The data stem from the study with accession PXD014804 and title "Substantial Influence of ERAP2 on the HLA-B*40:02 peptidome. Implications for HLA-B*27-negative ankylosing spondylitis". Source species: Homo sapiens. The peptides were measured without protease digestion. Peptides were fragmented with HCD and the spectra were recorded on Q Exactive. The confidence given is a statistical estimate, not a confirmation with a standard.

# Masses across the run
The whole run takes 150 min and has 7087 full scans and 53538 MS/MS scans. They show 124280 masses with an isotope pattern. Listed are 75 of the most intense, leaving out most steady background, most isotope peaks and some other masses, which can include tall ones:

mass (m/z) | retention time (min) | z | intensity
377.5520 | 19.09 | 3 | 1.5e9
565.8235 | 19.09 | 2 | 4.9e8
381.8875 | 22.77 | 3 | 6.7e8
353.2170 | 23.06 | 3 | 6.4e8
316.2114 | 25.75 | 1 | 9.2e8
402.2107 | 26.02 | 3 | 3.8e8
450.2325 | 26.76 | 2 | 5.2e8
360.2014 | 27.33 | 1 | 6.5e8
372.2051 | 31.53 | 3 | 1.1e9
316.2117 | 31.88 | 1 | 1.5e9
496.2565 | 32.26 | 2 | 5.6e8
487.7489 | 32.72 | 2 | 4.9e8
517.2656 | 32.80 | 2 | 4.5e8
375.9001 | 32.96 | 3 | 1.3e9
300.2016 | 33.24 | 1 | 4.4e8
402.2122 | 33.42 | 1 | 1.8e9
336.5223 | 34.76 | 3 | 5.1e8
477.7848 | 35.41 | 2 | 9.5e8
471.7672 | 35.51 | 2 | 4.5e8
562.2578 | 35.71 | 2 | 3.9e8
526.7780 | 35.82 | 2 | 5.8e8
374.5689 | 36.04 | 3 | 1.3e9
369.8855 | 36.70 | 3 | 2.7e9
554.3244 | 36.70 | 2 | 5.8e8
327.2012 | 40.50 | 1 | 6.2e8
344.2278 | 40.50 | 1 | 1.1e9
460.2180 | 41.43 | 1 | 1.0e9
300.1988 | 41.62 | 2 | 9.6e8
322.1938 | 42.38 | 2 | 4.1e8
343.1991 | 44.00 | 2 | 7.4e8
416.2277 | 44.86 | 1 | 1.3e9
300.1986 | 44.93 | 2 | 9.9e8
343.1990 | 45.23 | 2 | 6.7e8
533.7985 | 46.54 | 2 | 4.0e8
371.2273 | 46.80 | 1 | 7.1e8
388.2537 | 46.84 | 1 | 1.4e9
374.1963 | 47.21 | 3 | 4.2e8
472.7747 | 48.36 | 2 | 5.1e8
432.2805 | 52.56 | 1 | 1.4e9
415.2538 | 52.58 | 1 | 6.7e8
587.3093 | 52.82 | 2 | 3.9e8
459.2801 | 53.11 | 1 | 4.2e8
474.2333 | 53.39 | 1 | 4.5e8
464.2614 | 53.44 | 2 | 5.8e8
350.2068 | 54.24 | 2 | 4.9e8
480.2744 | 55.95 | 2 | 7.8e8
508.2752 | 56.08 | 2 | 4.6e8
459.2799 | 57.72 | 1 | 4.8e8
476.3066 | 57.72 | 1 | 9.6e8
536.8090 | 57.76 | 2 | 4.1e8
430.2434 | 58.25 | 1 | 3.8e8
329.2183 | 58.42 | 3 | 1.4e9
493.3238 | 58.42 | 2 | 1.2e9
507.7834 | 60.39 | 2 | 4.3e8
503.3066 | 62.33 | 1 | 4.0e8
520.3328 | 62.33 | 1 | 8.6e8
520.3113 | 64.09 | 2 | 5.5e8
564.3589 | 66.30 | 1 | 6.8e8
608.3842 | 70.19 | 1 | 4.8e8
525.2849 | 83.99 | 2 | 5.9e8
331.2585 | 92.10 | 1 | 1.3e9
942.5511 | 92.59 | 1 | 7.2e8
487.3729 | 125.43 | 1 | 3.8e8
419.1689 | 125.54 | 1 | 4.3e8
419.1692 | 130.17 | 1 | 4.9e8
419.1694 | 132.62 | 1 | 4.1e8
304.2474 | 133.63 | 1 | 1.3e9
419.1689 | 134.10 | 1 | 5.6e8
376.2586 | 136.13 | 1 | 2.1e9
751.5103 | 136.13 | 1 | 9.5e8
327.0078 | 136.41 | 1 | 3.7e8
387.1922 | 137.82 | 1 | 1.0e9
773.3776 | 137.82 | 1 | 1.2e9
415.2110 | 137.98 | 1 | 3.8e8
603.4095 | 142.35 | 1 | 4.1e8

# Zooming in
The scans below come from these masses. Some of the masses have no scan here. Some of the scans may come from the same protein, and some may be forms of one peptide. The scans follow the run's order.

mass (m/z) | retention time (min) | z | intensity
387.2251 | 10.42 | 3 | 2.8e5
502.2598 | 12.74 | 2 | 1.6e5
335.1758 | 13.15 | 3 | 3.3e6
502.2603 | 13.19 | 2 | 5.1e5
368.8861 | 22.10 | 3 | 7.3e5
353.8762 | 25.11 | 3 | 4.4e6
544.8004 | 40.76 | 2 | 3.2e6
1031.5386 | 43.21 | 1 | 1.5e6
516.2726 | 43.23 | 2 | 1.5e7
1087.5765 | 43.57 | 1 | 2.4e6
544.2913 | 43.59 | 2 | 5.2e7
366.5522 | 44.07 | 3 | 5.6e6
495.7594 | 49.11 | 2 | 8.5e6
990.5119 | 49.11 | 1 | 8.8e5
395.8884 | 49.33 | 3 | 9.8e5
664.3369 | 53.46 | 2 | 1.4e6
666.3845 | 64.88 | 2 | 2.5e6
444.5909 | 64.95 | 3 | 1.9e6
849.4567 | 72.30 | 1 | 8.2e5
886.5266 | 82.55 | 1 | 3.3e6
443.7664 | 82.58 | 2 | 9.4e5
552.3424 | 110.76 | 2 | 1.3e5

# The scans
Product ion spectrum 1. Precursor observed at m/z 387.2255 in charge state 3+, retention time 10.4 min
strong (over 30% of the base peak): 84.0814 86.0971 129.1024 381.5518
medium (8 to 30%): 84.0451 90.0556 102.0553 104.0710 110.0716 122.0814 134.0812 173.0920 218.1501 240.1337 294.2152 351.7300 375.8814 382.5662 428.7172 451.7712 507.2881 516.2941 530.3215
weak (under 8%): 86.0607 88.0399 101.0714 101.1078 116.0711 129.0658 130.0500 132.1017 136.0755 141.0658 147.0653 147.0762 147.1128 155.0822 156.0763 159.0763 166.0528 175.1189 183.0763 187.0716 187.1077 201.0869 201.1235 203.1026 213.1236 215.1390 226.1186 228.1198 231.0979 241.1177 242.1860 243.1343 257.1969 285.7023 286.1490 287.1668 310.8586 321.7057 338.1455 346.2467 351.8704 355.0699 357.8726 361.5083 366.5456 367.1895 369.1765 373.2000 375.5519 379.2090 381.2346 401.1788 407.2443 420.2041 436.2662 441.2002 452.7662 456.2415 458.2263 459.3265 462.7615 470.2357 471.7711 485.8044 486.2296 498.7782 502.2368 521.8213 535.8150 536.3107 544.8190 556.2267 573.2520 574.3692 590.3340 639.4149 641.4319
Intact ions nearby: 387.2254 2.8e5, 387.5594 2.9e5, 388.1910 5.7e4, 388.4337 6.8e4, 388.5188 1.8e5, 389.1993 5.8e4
Marked peaks: 84.0451 imm E-H2O, 84.0814 imm K-NH3, 86.0971 imm L/I, 88.0399 imm D, 90.0556 y1, 101.1078 a1, 102.0553 imm E, 201.1235 y2-NH3, 218.1501 y2, 240.1337 b2-H2O, 241.1177 b2-NH3, 285.7023 y5-NH3^2, 294.2152 y5^2, 346.2467 y3, 351.7300 y6^2, 381.5518 p-NH3^3, 407.2443 y7-H2O^2, 441.2002 b4-NH3, 451.7712 y8^2, 458.2263 b4, 459.3265 y4, 462.7615 b8-H2O^2, 471.7711 b8^2, 507.2881 y9-H2O^2, 516.2941 y9^2, 535.8150 b9^2, 556.2267 b5-NH3, 573.2520 b5
Best candidate: KEAEDKIKKA (confidence 90%)
Source protein: 5'-3' exoribonuclease 1 (XRN1, Q8IZH2)

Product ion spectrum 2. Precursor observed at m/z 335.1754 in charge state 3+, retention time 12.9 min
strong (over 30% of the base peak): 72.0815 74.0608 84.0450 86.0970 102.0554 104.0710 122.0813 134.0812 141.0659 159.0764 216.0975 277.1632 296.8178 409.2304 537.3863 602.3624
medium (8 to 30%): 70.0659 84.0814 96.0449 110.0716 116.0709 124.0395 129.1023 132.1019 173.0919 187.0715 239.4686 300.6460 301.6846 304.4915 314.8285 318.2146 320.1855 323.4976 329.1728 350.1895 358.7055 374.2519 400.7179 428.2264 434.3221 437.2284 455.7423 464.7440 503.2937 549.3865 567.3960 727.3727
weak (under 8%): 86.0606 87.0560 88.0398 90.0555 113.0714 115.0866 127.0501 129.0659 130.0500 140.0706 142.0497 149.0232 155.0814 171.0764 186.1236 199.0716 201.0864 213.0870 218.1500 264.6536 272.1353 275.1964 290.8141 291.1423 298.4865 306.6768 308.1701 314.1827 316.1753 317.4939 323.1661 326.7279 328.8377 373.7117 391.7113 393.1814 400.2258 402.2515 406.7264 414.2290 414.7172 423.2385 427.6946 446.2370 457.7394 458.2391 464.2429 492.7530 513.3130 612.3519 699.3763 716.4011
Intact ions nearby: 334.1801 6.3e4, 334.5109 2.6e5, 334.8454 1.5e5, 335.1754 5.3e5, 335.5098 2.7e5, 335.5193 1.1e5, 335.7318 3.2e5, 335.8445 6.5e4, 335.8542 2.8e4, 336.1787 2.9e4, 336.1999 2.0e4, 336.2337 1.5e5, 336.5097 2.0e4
Marked peaks: 72.0815 imm V, 74.0608 imm T, 84.0450 imm E-H2O, 84.0814 imm K-NH3, 87.0560 imm N, 90.0555 y1, 102.0554 imm E, 159.0764 a2, 187.0715 b2, 218.1500 y2, 301.6846 y5^2, 329.1728 p-H2O^3, 350.1895 y6-NH3^2, 358.7055 y6^2, 374.2519 y3, 400.2258 y7-H2O^2, 400.7179 y7-NH3^2, 409.2304 y7^2, 457.7394 b8^2, 464.7440 y8-H2O^2, 503.2937 y4, 513.3130 VERK internal, 602.3624 y5, 699.3763 y6-NH3, 716.4011 y6
Best candidate: GETNVERKA (confidence 90%)
Source protein: Zinc finger CCHC domain-containing protein 10 (ZCCHC10, Q8TBK6)

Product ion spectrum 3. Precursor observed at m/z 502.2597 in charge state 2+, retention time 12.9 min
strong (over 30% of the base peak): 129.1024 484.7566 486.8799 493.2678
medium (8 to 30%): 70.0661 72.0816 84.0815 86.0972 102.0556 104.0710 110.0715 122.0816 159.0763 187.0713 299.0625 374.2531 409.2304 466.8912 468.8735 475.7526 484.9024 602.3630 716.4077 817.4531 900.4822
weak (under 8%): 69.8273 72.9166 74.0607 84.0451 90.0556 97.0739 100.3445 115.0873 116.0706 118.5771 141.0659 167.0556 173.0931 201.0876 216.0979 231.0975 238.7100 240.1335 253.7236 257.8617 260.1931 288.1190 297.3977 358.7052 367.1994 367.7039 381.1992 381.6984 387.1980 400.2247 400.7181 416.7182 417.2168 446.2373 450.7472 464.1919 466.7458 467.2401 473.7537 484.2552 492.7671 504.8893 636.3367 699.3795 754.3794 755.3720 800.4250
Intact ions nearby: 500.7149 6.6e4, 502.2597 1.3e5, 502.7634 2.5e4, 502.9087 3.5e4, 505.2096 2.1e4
Same neutral mass as scan 2, in a different charge state and at about the same time. Recurring here: scan 2's b2, y1, y3, y5, y6, y6^2 and y7^2.
Marked peaks: 72.0816 imm V, 74.0607 imm T, 84.0451 imm E-H2O, 84.0815 imm K-NH3, 90.0556 y1, 102.0556 imm E, 159.0763 a2, 187.0713 b2, 288.1190 b3, 358.7052 y6^2, 374.2531 y3, 400.2247 y7-H2O^2, 400.7181 y7-NH3^2, 409.2304 y7^2, 473.7537 y8^2, 602.3630 y5, 699.3795 y6-NH3, 716.4077 y6, 800.4250 y7-NH3, 817.4531 y7
Best candidate: GETNVERKA (confidence 90%)
Source protein: Zinc finger CCHC domain-containing protein 10 (ZCCHC10, Q8TBK6)

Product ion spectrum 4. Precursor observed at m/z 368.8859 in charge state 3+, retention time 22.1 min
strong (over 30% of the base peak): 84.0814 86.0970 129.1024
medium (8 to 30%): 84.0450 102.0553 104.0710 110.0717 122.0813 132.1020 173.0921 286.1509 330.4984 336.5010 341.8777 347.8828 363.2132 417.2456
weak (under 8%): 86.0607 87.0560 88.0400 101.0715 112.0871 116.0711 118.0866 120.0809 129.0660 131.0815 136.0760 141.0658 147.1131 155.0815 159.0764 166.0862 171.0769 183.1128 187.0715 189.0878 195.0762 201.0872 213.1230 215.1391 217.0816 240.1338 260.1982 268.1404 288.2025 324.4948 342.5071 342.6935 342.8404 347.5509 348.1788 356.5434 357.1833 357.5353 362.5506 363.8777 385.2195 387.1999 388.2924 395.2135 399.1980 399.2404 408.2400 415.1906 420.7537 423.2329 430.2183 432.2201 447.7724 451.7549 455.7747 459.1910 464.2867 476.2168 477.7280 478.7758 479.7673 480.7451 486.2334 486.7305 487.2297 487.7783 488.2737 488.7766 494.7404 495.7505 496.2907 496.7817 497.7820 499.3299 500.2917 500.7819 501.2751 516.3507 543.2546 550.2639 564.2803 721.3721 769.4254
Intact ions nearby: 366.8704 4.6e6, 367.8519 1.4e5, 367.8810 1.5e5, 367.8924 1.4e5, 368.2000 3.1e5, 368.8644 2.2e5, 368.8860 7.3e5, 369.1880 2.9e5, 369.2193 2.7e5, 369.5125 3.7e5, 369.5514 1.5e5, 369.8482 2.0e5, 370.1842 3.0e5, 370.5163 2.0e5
Marked peaks: 84.0450 imm E-H2O, 84.0814 imm K-NH3, 86.0970 imm L/I, 101.0715 imm Q, 102.0553 imm E, 132.1020 y1, 240.1338 b2-H2O, 260.1982 y2, 286.1509 b5-H2O^2, 347.5509 p-CH4SO^3, 363.2132 p-NH3^3, 388.2924 y3, 423.2329 b7^2, 459.1910 b4-NH3, 476.2168 b4, 479.7673 y8-H2O^2, 488.7766 y8^2, 499.3299 y4-NH3, 516.3507 y4
Best candidate: KEM[Oxidation]ALQKKL (confidence 99%)
Source protein: Transport and Golgi organization protein 1 homolog (MIA3, Q5JRA6)

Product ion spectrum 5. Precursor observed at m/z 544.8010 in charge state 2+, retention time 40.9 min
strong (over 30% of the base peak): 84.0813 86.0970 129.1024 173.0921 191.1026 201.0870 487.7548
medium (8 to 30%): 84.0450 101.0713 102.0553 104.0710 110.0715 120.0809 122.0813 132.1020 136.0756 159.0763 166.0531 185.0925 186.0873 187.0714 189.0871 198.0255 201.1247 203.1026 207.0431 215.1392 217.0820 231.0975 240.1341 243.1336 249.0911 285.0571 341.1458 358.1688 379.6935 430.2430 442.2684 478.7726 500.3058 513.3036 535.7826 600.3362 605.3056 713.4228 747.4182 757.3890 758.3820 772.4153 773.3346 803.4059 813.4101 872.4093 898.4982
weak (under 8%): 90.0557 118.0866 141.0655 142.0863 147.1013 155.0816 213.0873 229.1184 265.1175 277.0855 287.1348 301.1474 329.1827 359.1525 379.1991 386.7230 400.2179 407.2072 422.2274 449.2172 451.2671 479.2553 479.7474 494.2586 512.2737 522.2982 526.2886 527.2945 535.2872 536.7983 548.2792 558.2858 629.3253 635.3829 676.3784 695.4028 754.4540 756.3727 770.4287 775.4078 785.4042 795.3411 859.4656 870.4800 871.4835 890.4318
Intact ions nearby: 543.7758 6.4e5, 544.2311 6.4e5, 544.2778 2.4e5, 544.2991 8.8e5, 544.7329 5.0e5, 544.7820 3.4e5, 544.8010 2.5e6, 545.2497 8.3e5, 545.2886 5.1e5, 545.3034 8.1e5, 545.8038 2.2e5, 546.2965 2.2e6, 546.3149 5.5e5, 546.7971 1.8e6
Marked peaks: 84.0450 imm E-H2O, 84.0813 imm K-NH3, 86.0970 imm L/I, 90.0557 y1, 101.0713 imm Q, 102.0553 imm E, 173.0921 a2, 191.1026 y2, 201.0870 b2, 287.1348 GQT internal, 301.1474 y3-H2O, 329.1827 b3, 358.1688 y4-H2O, 359.1525 y4-NH3, 400.2179 IGQT internal, 442.2684 b4, 513.3036 b5, 558.2858 y6-H2O, 600.3362 b6, 629.3253 y7-H2O, 695.4028 b7-H2O, 713.4228 b7, 871.4835 y9-NH3, 898.4982 b9
Best candidate: AEKIASIGQTA (confidence 99%)
Source protein: Aftiphilin (AFTPH, Q6ULP2)

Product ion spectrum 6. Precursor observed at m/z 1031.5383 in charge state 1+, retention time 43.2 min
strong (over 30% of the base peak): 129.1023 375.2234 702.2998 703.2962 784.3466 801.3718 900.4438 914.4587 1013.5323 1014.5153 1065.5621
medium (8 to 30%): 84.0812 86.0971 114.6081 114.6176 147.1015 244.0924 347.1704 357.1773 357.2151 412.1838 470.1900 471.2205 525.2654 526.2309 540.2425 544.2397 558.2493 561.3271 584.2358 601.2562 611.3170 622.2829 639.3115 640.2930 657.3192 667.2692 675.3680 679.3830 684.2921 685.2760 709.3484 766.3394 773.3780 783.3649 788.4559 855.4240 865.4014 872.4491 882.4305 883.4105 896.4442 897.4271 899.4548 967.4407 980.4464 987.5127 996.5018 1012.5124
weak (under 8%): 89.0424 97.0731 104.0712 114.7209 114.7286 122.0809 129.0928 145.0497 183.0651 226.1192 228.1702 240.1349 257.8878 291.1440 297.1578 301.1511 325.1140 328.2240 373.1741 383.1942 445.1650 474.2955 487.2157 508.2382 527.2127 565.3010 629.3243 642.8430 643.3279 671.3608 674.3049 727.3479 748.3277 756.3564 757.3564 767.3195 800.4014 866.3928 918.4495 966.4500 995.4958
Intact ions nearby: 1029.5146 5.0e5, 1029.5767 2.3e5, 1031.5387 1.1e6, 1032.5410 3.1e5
Marked peaks: 84.0812 imm K-NH3, 86.0971 imm L/I, 244.0924 b2, 301.1511 NSV internal, 357.1773 b3, 357.2151 y3-H2O, 375.2234 y3, 471.2205 b4, 474.2955 y4, 540.2425 b5-H2O, 558.2493 b5, 561.3271 y5, 629.3243 a6, 639.3115 b6-H2O, 640.2930 b6-NH3, 657.3192 b6, 675.3680 y6, 788.4559 y7, 896.4442 b8-H2O, 897.4271 b8-NH3, 914.4587 b8, 1013.5323 p-H2O, 1014.5153 p-NH3
Best candidate: NELNSVKEV (confidence 99%)
Source protein: Aftiphilin (AFTPH, Q6ULP2)

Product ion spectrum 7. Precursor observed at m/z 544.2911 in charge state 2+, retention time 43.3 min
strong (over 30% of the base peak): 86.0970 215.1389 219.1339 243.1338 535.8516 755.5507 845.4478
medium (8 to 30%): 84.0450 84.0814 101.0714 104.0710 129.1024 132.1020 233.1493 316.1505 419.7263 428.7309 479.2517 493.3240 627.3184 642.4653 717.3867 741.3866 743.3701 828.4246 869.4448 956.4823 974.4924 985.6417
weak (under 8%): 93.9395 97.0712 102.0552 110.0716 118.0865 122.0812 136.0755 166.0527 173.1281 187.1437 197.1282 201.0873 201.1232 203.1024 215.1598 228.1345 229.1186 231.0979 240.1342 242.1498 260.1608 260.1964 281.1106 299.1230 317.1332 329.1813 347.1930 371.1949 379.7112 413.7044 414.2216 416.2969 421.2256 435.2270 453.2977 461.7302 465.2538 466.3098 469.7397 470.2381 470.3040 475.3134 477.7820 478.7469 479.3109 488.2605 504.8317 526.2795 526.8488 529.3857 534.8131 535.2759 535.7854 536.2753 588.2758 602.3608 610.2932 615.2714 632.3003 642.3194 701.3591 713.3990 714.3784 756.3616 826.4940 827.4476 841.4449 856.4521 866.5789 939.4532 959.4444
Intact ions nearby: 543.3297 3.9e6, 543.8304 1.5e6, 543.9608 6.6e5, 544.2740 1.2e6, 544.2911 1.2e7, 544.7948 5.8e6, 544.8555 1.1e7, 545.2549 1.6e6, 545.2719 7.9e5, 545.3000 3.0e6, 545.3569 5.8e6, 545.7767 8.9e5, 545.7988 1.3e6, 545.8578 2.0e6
Marked peaks: 84.0450 imm E-H2O, 86.0970 imm L/I, 101.0714 imm Q, 102.0552 imm E, 132.1020 y1, 201.1232 y2-H2O, 215.1389 a2, 219.1339 y2, 228.1345 VQ internal, 243.1338 b2, 329.1813 y3-H2O, 347.1930 y3, 371.1949 b3, 414.2216 y7-H2O^2, 435.2270 b7^2, 469.7397 b8-H2O^2, 478.7469 b8^2, 535.7854 p-NH3^2, 602.3608 y5, 642.3194 b5, 713.3990 a6, 717.3867 y6, 741.3866 b6, 827.4476 y7-H2O, 828.4246 y7-NH3, 845.4478 y7, 869.4448 b7, 939.4532 b8-NH3, 956.4823 b8, 974.4924 y8
Best candidate: LEQDRVQSL (confidence 99%)
Source protein: HBS1-like protein (HBS1L, Q9Y450)

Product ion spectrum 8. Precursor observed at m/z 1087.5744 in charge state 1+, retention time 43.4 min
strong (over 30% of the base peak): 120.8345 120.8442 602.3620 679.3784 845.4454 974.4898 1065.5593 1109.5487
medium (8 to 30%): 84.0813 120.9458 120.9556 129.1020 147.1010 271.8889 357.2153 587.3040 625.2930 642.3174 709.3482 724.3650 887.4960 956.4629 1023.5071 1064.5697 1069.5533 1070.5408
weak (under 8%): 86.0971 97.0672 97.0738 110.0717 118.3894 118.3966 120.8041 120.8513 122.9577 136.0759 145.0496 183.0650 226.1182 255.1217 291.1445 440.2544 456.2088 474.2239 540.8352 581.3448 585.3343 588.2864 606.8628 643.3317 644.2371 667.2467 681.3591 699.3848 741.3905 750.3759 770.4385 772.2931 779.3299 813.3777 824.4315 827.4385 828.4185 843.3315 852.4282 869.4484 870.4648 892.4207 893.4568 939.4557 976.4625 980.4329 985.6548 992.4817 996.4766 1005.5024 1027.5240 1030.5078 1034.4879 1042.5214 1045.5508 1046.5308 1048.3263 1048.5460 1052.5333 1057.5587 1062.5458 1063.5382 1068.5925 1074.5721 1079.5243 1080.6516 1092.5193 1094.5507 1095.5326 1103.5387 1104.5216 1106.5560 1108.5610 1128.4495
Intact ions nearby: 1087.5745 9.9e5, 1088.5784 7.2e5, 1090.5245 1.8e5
The same neutral mass as scan 7, at another charge and at about the same time. The peaks in common include that scan's b5, b6, b7, y5, y7 and y8.
Marked peaks: 86.0971 imm L/I, 585.3343 y5-NH3, 602.3620 y5, 625.2930 b5-NH3, 642.3174 b5, 699.3848 y6-H2O, 724.3650 b6-NH3, 741.3905 b6, 827.4385 y7-H2O, 828.4185 y7-NH3, 845.4454 y7, 852.4282 b7-NH3, 869.4484 b7, 939.4557 b8-NH3, 974.4898 y8, 1069.5533 p-H2O, 1070.5408 p-NH3
Best candidate: LEQDRVQSL (confidence 99%)
Source protein: HBS1-like protein (HBS1L, Q9Y450)

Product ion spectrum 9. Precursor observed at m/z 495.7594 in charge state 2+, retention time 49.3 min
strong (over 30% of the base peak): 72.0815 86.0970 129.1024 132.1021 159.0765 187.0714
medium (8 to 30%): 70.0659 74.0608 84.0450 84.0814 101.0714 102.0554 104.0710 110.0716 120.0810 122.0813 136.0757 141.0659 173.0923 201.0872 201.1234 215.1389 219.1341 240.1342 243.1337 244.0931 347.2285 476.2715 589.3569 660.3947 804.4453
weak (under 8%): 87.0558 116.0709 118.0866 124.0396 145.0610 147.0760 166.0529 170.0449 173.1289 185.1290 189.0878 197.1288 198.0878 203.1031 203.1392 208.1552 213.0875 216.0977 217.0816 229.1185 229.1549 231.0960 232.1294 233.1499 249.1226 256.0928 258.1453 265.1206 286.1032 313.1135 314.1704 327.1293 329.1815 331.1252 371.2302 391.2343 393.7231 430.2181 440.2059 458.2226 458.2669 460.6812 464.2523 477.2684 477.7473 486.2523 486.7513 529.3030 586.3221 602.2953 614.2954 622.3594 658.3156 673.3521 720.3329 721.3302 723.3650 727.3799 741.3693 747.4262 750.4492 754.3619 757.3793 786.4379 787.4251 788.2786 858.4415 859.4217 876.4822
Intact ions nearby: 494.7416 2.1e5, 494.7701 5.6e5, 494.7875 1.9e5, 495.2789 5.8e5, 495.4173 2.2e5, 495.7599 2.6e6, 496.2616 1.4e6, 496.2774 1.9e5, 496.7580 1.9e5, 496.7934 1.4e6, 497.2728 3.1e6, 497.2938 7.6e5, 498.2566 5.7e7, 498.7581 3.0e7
Marked peaks: 84.0450 imm E-H2O, 84.0814 imm K-NH3, 86.0970 imm L/I, 102.0554 imm E, 132.1021 y1, 145.0610 GS internal, 159.0765 a2, 185.1290 AL internal, 187.0714 b2, 201.1234 y2-H2O, 215.1389 LE-CO internal, 216.0977 a3, 219.1341 y2, 240.1342 EK-H2O internal, 243.1337 LE internal, 244.0931 b3, 258.1453 EK internal, 313.1135 b4-H2O, 314.1704 ALE internal, 329.1815 GSAL internal, 331.1252 b4, 347.2285 y3, 371.2302 LEK internal, 393.7231 y8-H2O^2, 476.2715 y4, 486.7513 p-H2O^2, 589.3569 y5, 660.3947 y6, 747.4262 y7, 786.4379 y8-H2O, 787.4251 y8-NH3, 804.4453 y8, 859.4217 b9
Best candidate: GEGSALEKSL (confidence 99%)
Source protein: Zinc-regulated GTPase metalloprotein activator 1A (ZNG1A, Q9BRT8) (or a close relative)

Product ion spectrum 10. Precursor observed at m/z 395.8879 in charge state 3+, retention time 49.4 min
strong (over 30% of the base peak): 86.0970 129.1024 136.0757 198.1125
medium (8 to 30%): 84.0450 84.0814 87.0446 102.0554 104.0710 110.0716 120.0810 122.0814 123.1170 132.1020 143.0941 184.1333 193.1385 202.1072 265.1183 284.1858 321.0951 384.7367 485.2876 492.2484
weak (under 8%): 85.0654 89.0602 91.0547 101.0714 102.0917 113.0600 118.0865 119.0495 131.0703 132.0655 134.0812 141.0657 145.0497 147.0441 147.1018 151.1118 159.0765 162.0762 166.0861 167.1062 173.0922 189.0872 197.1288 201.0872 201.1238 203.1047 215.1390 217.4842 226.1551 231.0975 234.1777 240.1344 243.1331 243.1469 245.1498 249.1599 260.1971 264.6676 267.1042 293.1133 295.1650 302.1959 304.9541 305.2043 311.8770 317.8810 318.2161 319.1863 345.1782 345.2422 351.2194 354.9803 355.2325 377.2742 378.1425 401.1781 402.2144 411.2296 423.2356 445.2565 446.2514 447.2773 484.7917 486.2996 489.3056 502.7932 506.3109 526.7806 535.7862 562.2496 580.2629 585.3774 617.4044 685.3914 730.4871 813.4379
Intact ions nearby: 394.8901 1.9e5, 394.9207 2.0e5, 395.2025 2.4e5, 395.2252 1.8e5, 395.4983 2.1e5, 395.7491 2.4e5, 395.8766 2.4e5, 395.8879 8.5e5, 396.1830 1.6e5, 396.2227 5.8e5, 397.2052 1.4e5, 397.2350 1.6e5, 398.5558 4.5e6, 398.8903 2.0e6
Marked peaks: 84.0450 imm E-H2O, 84.0814 imm K-NH3, 86.0970 imm L/I, 101.0714 imm Q, 102.0554 imm E, 132.1020 y1, 136.0757 imm Y, 260.1971 y2, 265.1183 a2, 293.1133 b2, 447.2773 y7^2, 489.3056 y4, 502.7932 y8-H2O^2, 617.4044 y5, 730.4871 y6
Best candidate: YEYLKTQKL (confidence 99%)
Source protein: Rab proteins geranylgeranyltransferase component A 1 (CHM, P24386)

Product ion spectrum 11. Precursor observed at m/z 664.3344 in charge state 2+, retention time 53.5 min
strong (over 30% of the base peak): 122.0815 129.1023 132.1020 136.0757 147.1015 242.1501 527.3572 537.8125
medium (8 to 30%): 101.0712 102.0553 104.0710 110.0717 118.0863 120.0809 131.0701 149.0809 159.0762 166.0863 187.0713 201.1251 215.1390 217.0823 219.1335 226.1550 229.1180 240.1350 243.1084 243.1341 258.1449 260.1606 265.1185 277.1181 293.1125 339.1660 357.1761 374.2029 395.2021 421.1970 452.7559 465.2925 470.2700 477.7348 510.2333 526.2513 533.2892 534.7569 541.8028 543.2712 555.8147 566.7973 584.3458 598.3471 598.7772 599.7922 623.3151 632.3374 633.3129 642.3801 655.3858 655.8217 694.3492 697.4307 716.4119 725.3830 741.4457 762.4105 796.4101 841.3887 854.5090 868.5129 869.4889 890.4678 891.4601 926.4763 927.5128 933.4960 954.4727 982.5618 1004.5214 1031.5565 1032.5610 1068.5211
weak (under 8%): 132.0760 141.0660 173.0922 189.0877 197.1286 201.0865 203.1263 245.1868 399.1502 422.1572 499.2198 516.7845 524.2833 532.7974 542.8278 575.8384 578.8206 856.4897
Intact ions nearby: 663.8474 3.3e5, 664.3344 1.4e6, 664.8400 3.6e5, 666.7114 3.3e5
Marked peaks: 101.0712 imm Q, 102.0553 imm E, 110.0717 imm H, 132.1020 y1, 240.1350 b2-H2O, 242.1501 y2-H2O, 243.1341 y2-NH3, 258.1449 b2, 260.1606 y2, 339.1660 b6-NH3^2, 357.1761 y3-NH3, 374.2029 y3, 395.2021 b3, 421.1970 b7^2, 477.7348 b8^2, 510.2333 b4, 526.2513 b9-NH3^2, 534.7569 b9^2, 623.3151 b5, 632.3374 p-CH4SO^2, 655.8217 p-NH3^2, 694.3492 b6, 841.3887 b7, 890.4678 b8-CH4SO, 926.4763 a8, 954.4727 b8, 1004.5214 b9-CH4SO, 1068.5211 b9
Best candidate: KEHDLAM[Oxidation]INQL (confidence 90%)
Source protein: Interactor protein for cytohesin exchange factors 1 (IPCEF1, Q8WWN9) (or a close relative)

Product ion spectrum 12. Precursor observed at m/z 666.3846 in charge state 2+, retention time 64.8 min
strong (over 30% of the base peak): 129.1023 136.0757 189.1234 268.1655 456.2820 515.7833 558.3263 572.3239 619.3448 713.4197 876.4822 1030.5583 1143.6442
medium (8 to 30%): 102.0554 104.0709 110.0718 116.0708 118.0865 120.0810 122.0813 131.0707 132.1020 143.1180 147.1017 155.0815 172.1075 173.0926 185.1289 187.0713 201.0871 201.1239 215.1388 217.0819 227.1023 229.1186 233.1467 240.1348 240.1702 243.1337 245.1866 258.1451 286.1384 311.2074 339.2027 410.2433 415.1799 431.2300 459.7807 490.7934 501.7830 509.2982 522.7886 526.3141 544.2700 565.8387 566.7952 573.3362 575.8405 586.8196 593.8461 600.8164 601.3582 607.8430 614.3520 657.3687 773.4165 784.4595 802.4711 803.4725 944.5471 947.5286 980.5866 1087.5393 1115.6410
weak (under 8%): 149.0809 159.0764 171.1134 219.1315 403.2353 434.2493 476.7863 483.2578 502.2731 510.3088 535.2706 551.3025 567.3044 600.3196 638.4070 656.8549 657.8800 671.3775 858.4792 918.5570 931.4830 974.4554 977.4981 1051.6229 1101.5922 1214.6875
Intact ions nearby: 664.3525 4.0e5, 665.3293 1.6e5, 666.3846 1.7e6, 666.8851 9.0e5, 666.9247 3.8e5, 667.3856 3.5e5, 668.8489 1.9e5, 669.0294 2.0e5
Marked peaks: 102.0554 imm E, 118.0865 y1, 136.0757 imm Y, 171.1134 y2-H2O, 189.1234 y2, 240.1348 b2-H2O, 258.1451 b2, 268.1655 PGI internal, 339.2027 PGIA internal, 431.2300 YPGI internal, 456.2820 y5, 483.2578 b4-H2O, 515.7833 b9^2, 572.3239 b10^2, 607.8430 b11^2, 614.3520 b5, 619.3448 y6, 713.4197 b6, 858.4792 b7-H2O, 876.4822 b7, 1030.5583 b9, 1115.6410 a10, 1143.6442 b10, 1214.6875 b11
Best candidate: KEKDIVYPGIAV (confidence 99%)
Source protein: Transmembrane protein 50A (TMEM50A, O95807)

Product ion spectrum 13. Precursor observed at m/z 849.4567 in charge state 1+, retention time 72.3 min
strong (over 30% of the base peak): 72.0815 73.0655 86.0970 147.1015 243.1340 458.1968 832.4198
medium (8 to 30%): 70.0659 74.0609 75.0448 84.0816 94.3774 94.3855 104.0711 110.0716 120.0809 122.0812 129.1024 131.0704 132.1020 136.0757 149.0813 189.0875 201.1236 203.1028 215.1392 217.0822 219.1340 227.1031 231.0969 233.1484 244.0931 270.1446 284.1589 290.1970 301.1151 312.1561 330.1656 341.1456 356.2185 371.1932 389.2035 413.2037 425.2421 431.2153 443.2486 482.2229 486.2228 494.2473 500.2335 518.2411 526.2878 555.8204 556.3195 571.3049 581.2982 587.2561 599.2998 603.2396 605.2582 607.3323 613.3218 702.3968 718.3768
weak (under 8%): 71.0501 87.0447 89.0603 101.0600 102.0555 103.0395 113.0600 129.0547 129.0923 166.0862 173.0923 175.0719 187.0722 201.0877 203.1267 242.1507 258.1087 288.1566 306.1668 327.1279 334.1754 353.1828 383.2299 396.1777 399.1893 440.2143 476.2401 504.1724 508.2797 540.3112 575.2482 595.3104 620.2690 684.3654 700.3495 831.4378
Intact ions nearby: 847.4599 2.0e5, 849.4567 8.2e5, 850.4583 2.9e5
Marked peaks: 74.0609 imm T, 86.0970 imm L/I, 102.0555 imm E, 132.1020 y1, 201.1236 y2-H2O, 215.1392 a2, 219.1340 y2, 243.1340 b2, 288.1566 y3-H2O, 306.1668 y3, 312.1561 EIS-H2O internal, 330.1656 EIS internal, 356.2185 b3, 389.2035 y4-H2O, 425.2421 b4-H2O, 431.2153 EIST internal, 443.2486 b4, 476.2401 y5-H2O, 494.2473 y5, 526.2878 b5-H2O, 607.3323 y6, 613.3218 b6-H2O, 700.3495 b7-H2O
Best candidate: LEISTSSL (confidence 99%)
Source protein: Aftiphilin (AFTPH, Q6ULP2)

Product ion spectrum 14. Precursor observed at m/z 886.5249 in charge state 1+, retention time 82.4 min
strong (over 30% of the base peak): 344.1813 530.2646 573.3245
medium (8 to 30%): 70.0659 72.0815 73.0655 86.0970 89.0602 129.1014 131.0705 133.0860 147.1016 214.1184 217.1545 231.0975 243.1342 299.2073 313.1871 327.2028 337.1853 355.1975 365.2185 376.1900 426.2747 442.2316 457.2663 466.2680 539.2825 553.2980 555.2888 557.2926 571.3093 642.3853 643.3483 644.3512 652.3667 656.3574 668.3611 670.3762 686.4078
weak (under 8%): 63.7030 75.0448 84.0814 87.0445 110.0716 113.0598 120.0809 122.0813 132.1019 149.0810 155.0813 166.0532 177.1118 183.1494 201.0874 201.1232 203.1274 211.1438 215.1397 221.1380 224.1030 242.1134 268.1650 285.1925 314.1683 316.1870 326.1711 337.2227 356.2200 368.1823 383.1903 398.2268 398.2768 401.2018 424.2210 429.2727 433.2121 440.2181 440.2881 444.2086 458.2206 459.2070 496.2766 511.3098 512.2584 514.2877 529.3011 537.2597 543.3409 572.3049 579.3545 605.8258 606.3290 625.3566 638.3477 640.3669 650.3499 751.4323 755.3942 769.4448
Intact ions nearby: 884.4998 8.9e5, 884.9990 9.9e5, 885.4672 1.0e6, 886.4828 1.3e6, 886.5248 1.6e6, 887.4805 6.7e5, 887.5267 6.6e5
Marked peaks: 72.0815 imm V, 86.0970 imm L/I, 214.1184 GGV internal, 217.1545 y2, 231.0975 b2, 313.1871 GGVV internal, 316.1870 a3, 327.2028 IGGV internal, 344.1813 b3, 356.2200 EII internal, 429.2727 a4, 457.2663 b4, 496.2766 b5-H2O, 514.2877 b5, 553.2980 b6-H2O, 571.3093 b6, 642.3853 a7, 652.3667 b7-H2O, 670.3762 b7, 751.4323 b8-H2O, 769.4448 b8
Best candidate: TEIIGGVVV (confidence 99%)
Source protein: Pleckstrin homology domain-containing family A member 2 (PLEKHA2, Q9HB19)

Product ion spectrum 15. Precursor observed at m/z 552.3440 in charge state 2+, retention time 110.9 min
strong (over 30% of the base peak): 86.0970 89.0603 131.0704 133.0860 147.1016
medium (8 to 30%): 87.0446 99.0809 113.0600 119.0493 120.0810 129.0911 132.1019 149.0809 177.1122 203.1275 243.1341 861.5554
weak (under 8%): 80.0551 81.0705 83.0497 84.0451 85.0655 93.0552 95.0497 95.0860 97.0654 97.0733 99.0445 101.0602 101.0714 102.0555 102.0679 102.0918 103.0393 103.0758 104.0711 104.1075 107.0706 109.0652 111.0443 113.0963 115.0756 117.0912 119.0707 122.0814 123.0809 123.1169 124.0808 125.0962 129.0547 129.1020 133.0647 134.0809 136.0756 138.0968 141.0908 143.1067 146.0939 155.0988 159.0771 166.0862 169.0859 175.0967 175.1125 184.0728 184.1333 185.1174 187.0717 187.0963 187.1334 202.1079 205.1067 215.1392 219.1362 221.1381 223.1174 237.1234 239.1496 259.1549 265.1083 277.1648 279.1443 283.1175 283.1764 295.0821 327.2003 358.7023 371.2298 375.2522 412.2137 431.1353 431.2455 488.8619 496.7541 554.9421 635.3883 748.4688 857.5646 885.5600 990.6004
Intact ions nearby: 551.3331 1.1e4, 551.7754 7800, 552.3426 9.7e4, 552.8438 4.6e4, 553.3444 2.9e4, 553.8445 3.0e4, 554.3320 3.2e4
Marked peaks: 84.0451 imm E-H2O, 86.0970 imm L/I, 102.0555 imm E, 120.0810 imm F, 132.1019 y1, 215.1392 a2, 219.1362 y2, 243.1341 b2, 635.3883 y5, 748.4688 y6, 857.5646 a7, 861.5554 y7, 885.5600 b7, 990.6004 y8
Best candidate: IEIIRFLSL (confidence 90%)
Source protein: E3 ubiquitin-protein ligase listerin (LTN1, O94822)

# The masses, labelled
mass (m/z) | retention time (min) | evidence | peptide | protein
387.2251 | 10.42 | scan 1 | KEAEDKIKKA | XRN1
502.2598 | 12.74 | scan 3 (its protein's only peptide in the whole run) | GETNVERKA | ZCCHC10 (rests on one peptide)
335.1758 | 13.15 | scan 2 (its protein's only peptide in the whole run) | GETNVERKA | ZCCHC10 (rests on one peptide)
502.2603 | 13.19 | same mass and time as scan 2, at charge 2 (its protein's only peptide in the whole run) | GETNVERKA | ZCCHC10 (rests on one peptide)
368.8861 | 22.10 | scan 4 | KEM[Oxidation]ALQKKL | MIA3
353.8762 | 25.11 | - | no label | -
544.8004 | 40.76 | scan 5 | AEKIASIGQTA | AFTPH
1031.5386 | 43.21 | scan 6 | NELNSVKEV | AFTPH
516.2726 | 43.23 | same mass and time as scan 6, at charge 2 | NELNSVKEV | AFTPH
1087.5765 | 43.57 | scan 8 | LEQDRVQSL | HBS1L
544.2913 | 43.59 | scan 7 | LEQDRVQSL | HBS1L
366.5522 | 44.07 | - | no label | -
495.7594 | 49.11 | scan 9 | GEGSALEKSL | ZNG1A (or a close relative)
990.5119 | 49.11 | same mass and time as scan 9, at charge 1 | GEGSALEKSL | ZNG1A (or a close relative)
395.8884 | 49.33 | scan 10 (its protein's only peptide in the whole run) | YEYLKTQKL | CHM (rests on one peptide)
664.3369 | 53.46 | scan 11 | KEHDLAM[Oxidation]INQL | IPCEF1 (or a close relative)
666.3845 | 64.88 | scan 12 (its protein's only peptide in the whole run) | KEKDIVYPGIAV | TMEM50A (rests on one peptide)
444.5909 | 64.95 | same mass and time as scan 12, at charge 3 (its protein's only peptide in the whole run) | KEKDIVYPGIAV | TMEM50A (rests on one peptide)
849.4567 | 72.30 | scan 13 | LEISTSSL | AFTPH
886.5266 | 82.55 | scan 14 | TEIIGGVVV | PLEKHA2
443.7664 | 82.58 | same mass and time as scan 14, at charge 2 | TEIIGGVVV | PLEKHA2
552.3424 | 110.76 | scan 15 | IEIIRFLSL | LTN1

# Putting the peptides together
- Scans 5, 6 and 13: 3 peptides of Aftiphilin (AFTPH, Q6ULP2). These scans cover residues 271-279, 773-783 and 860-867 of its 936 residues.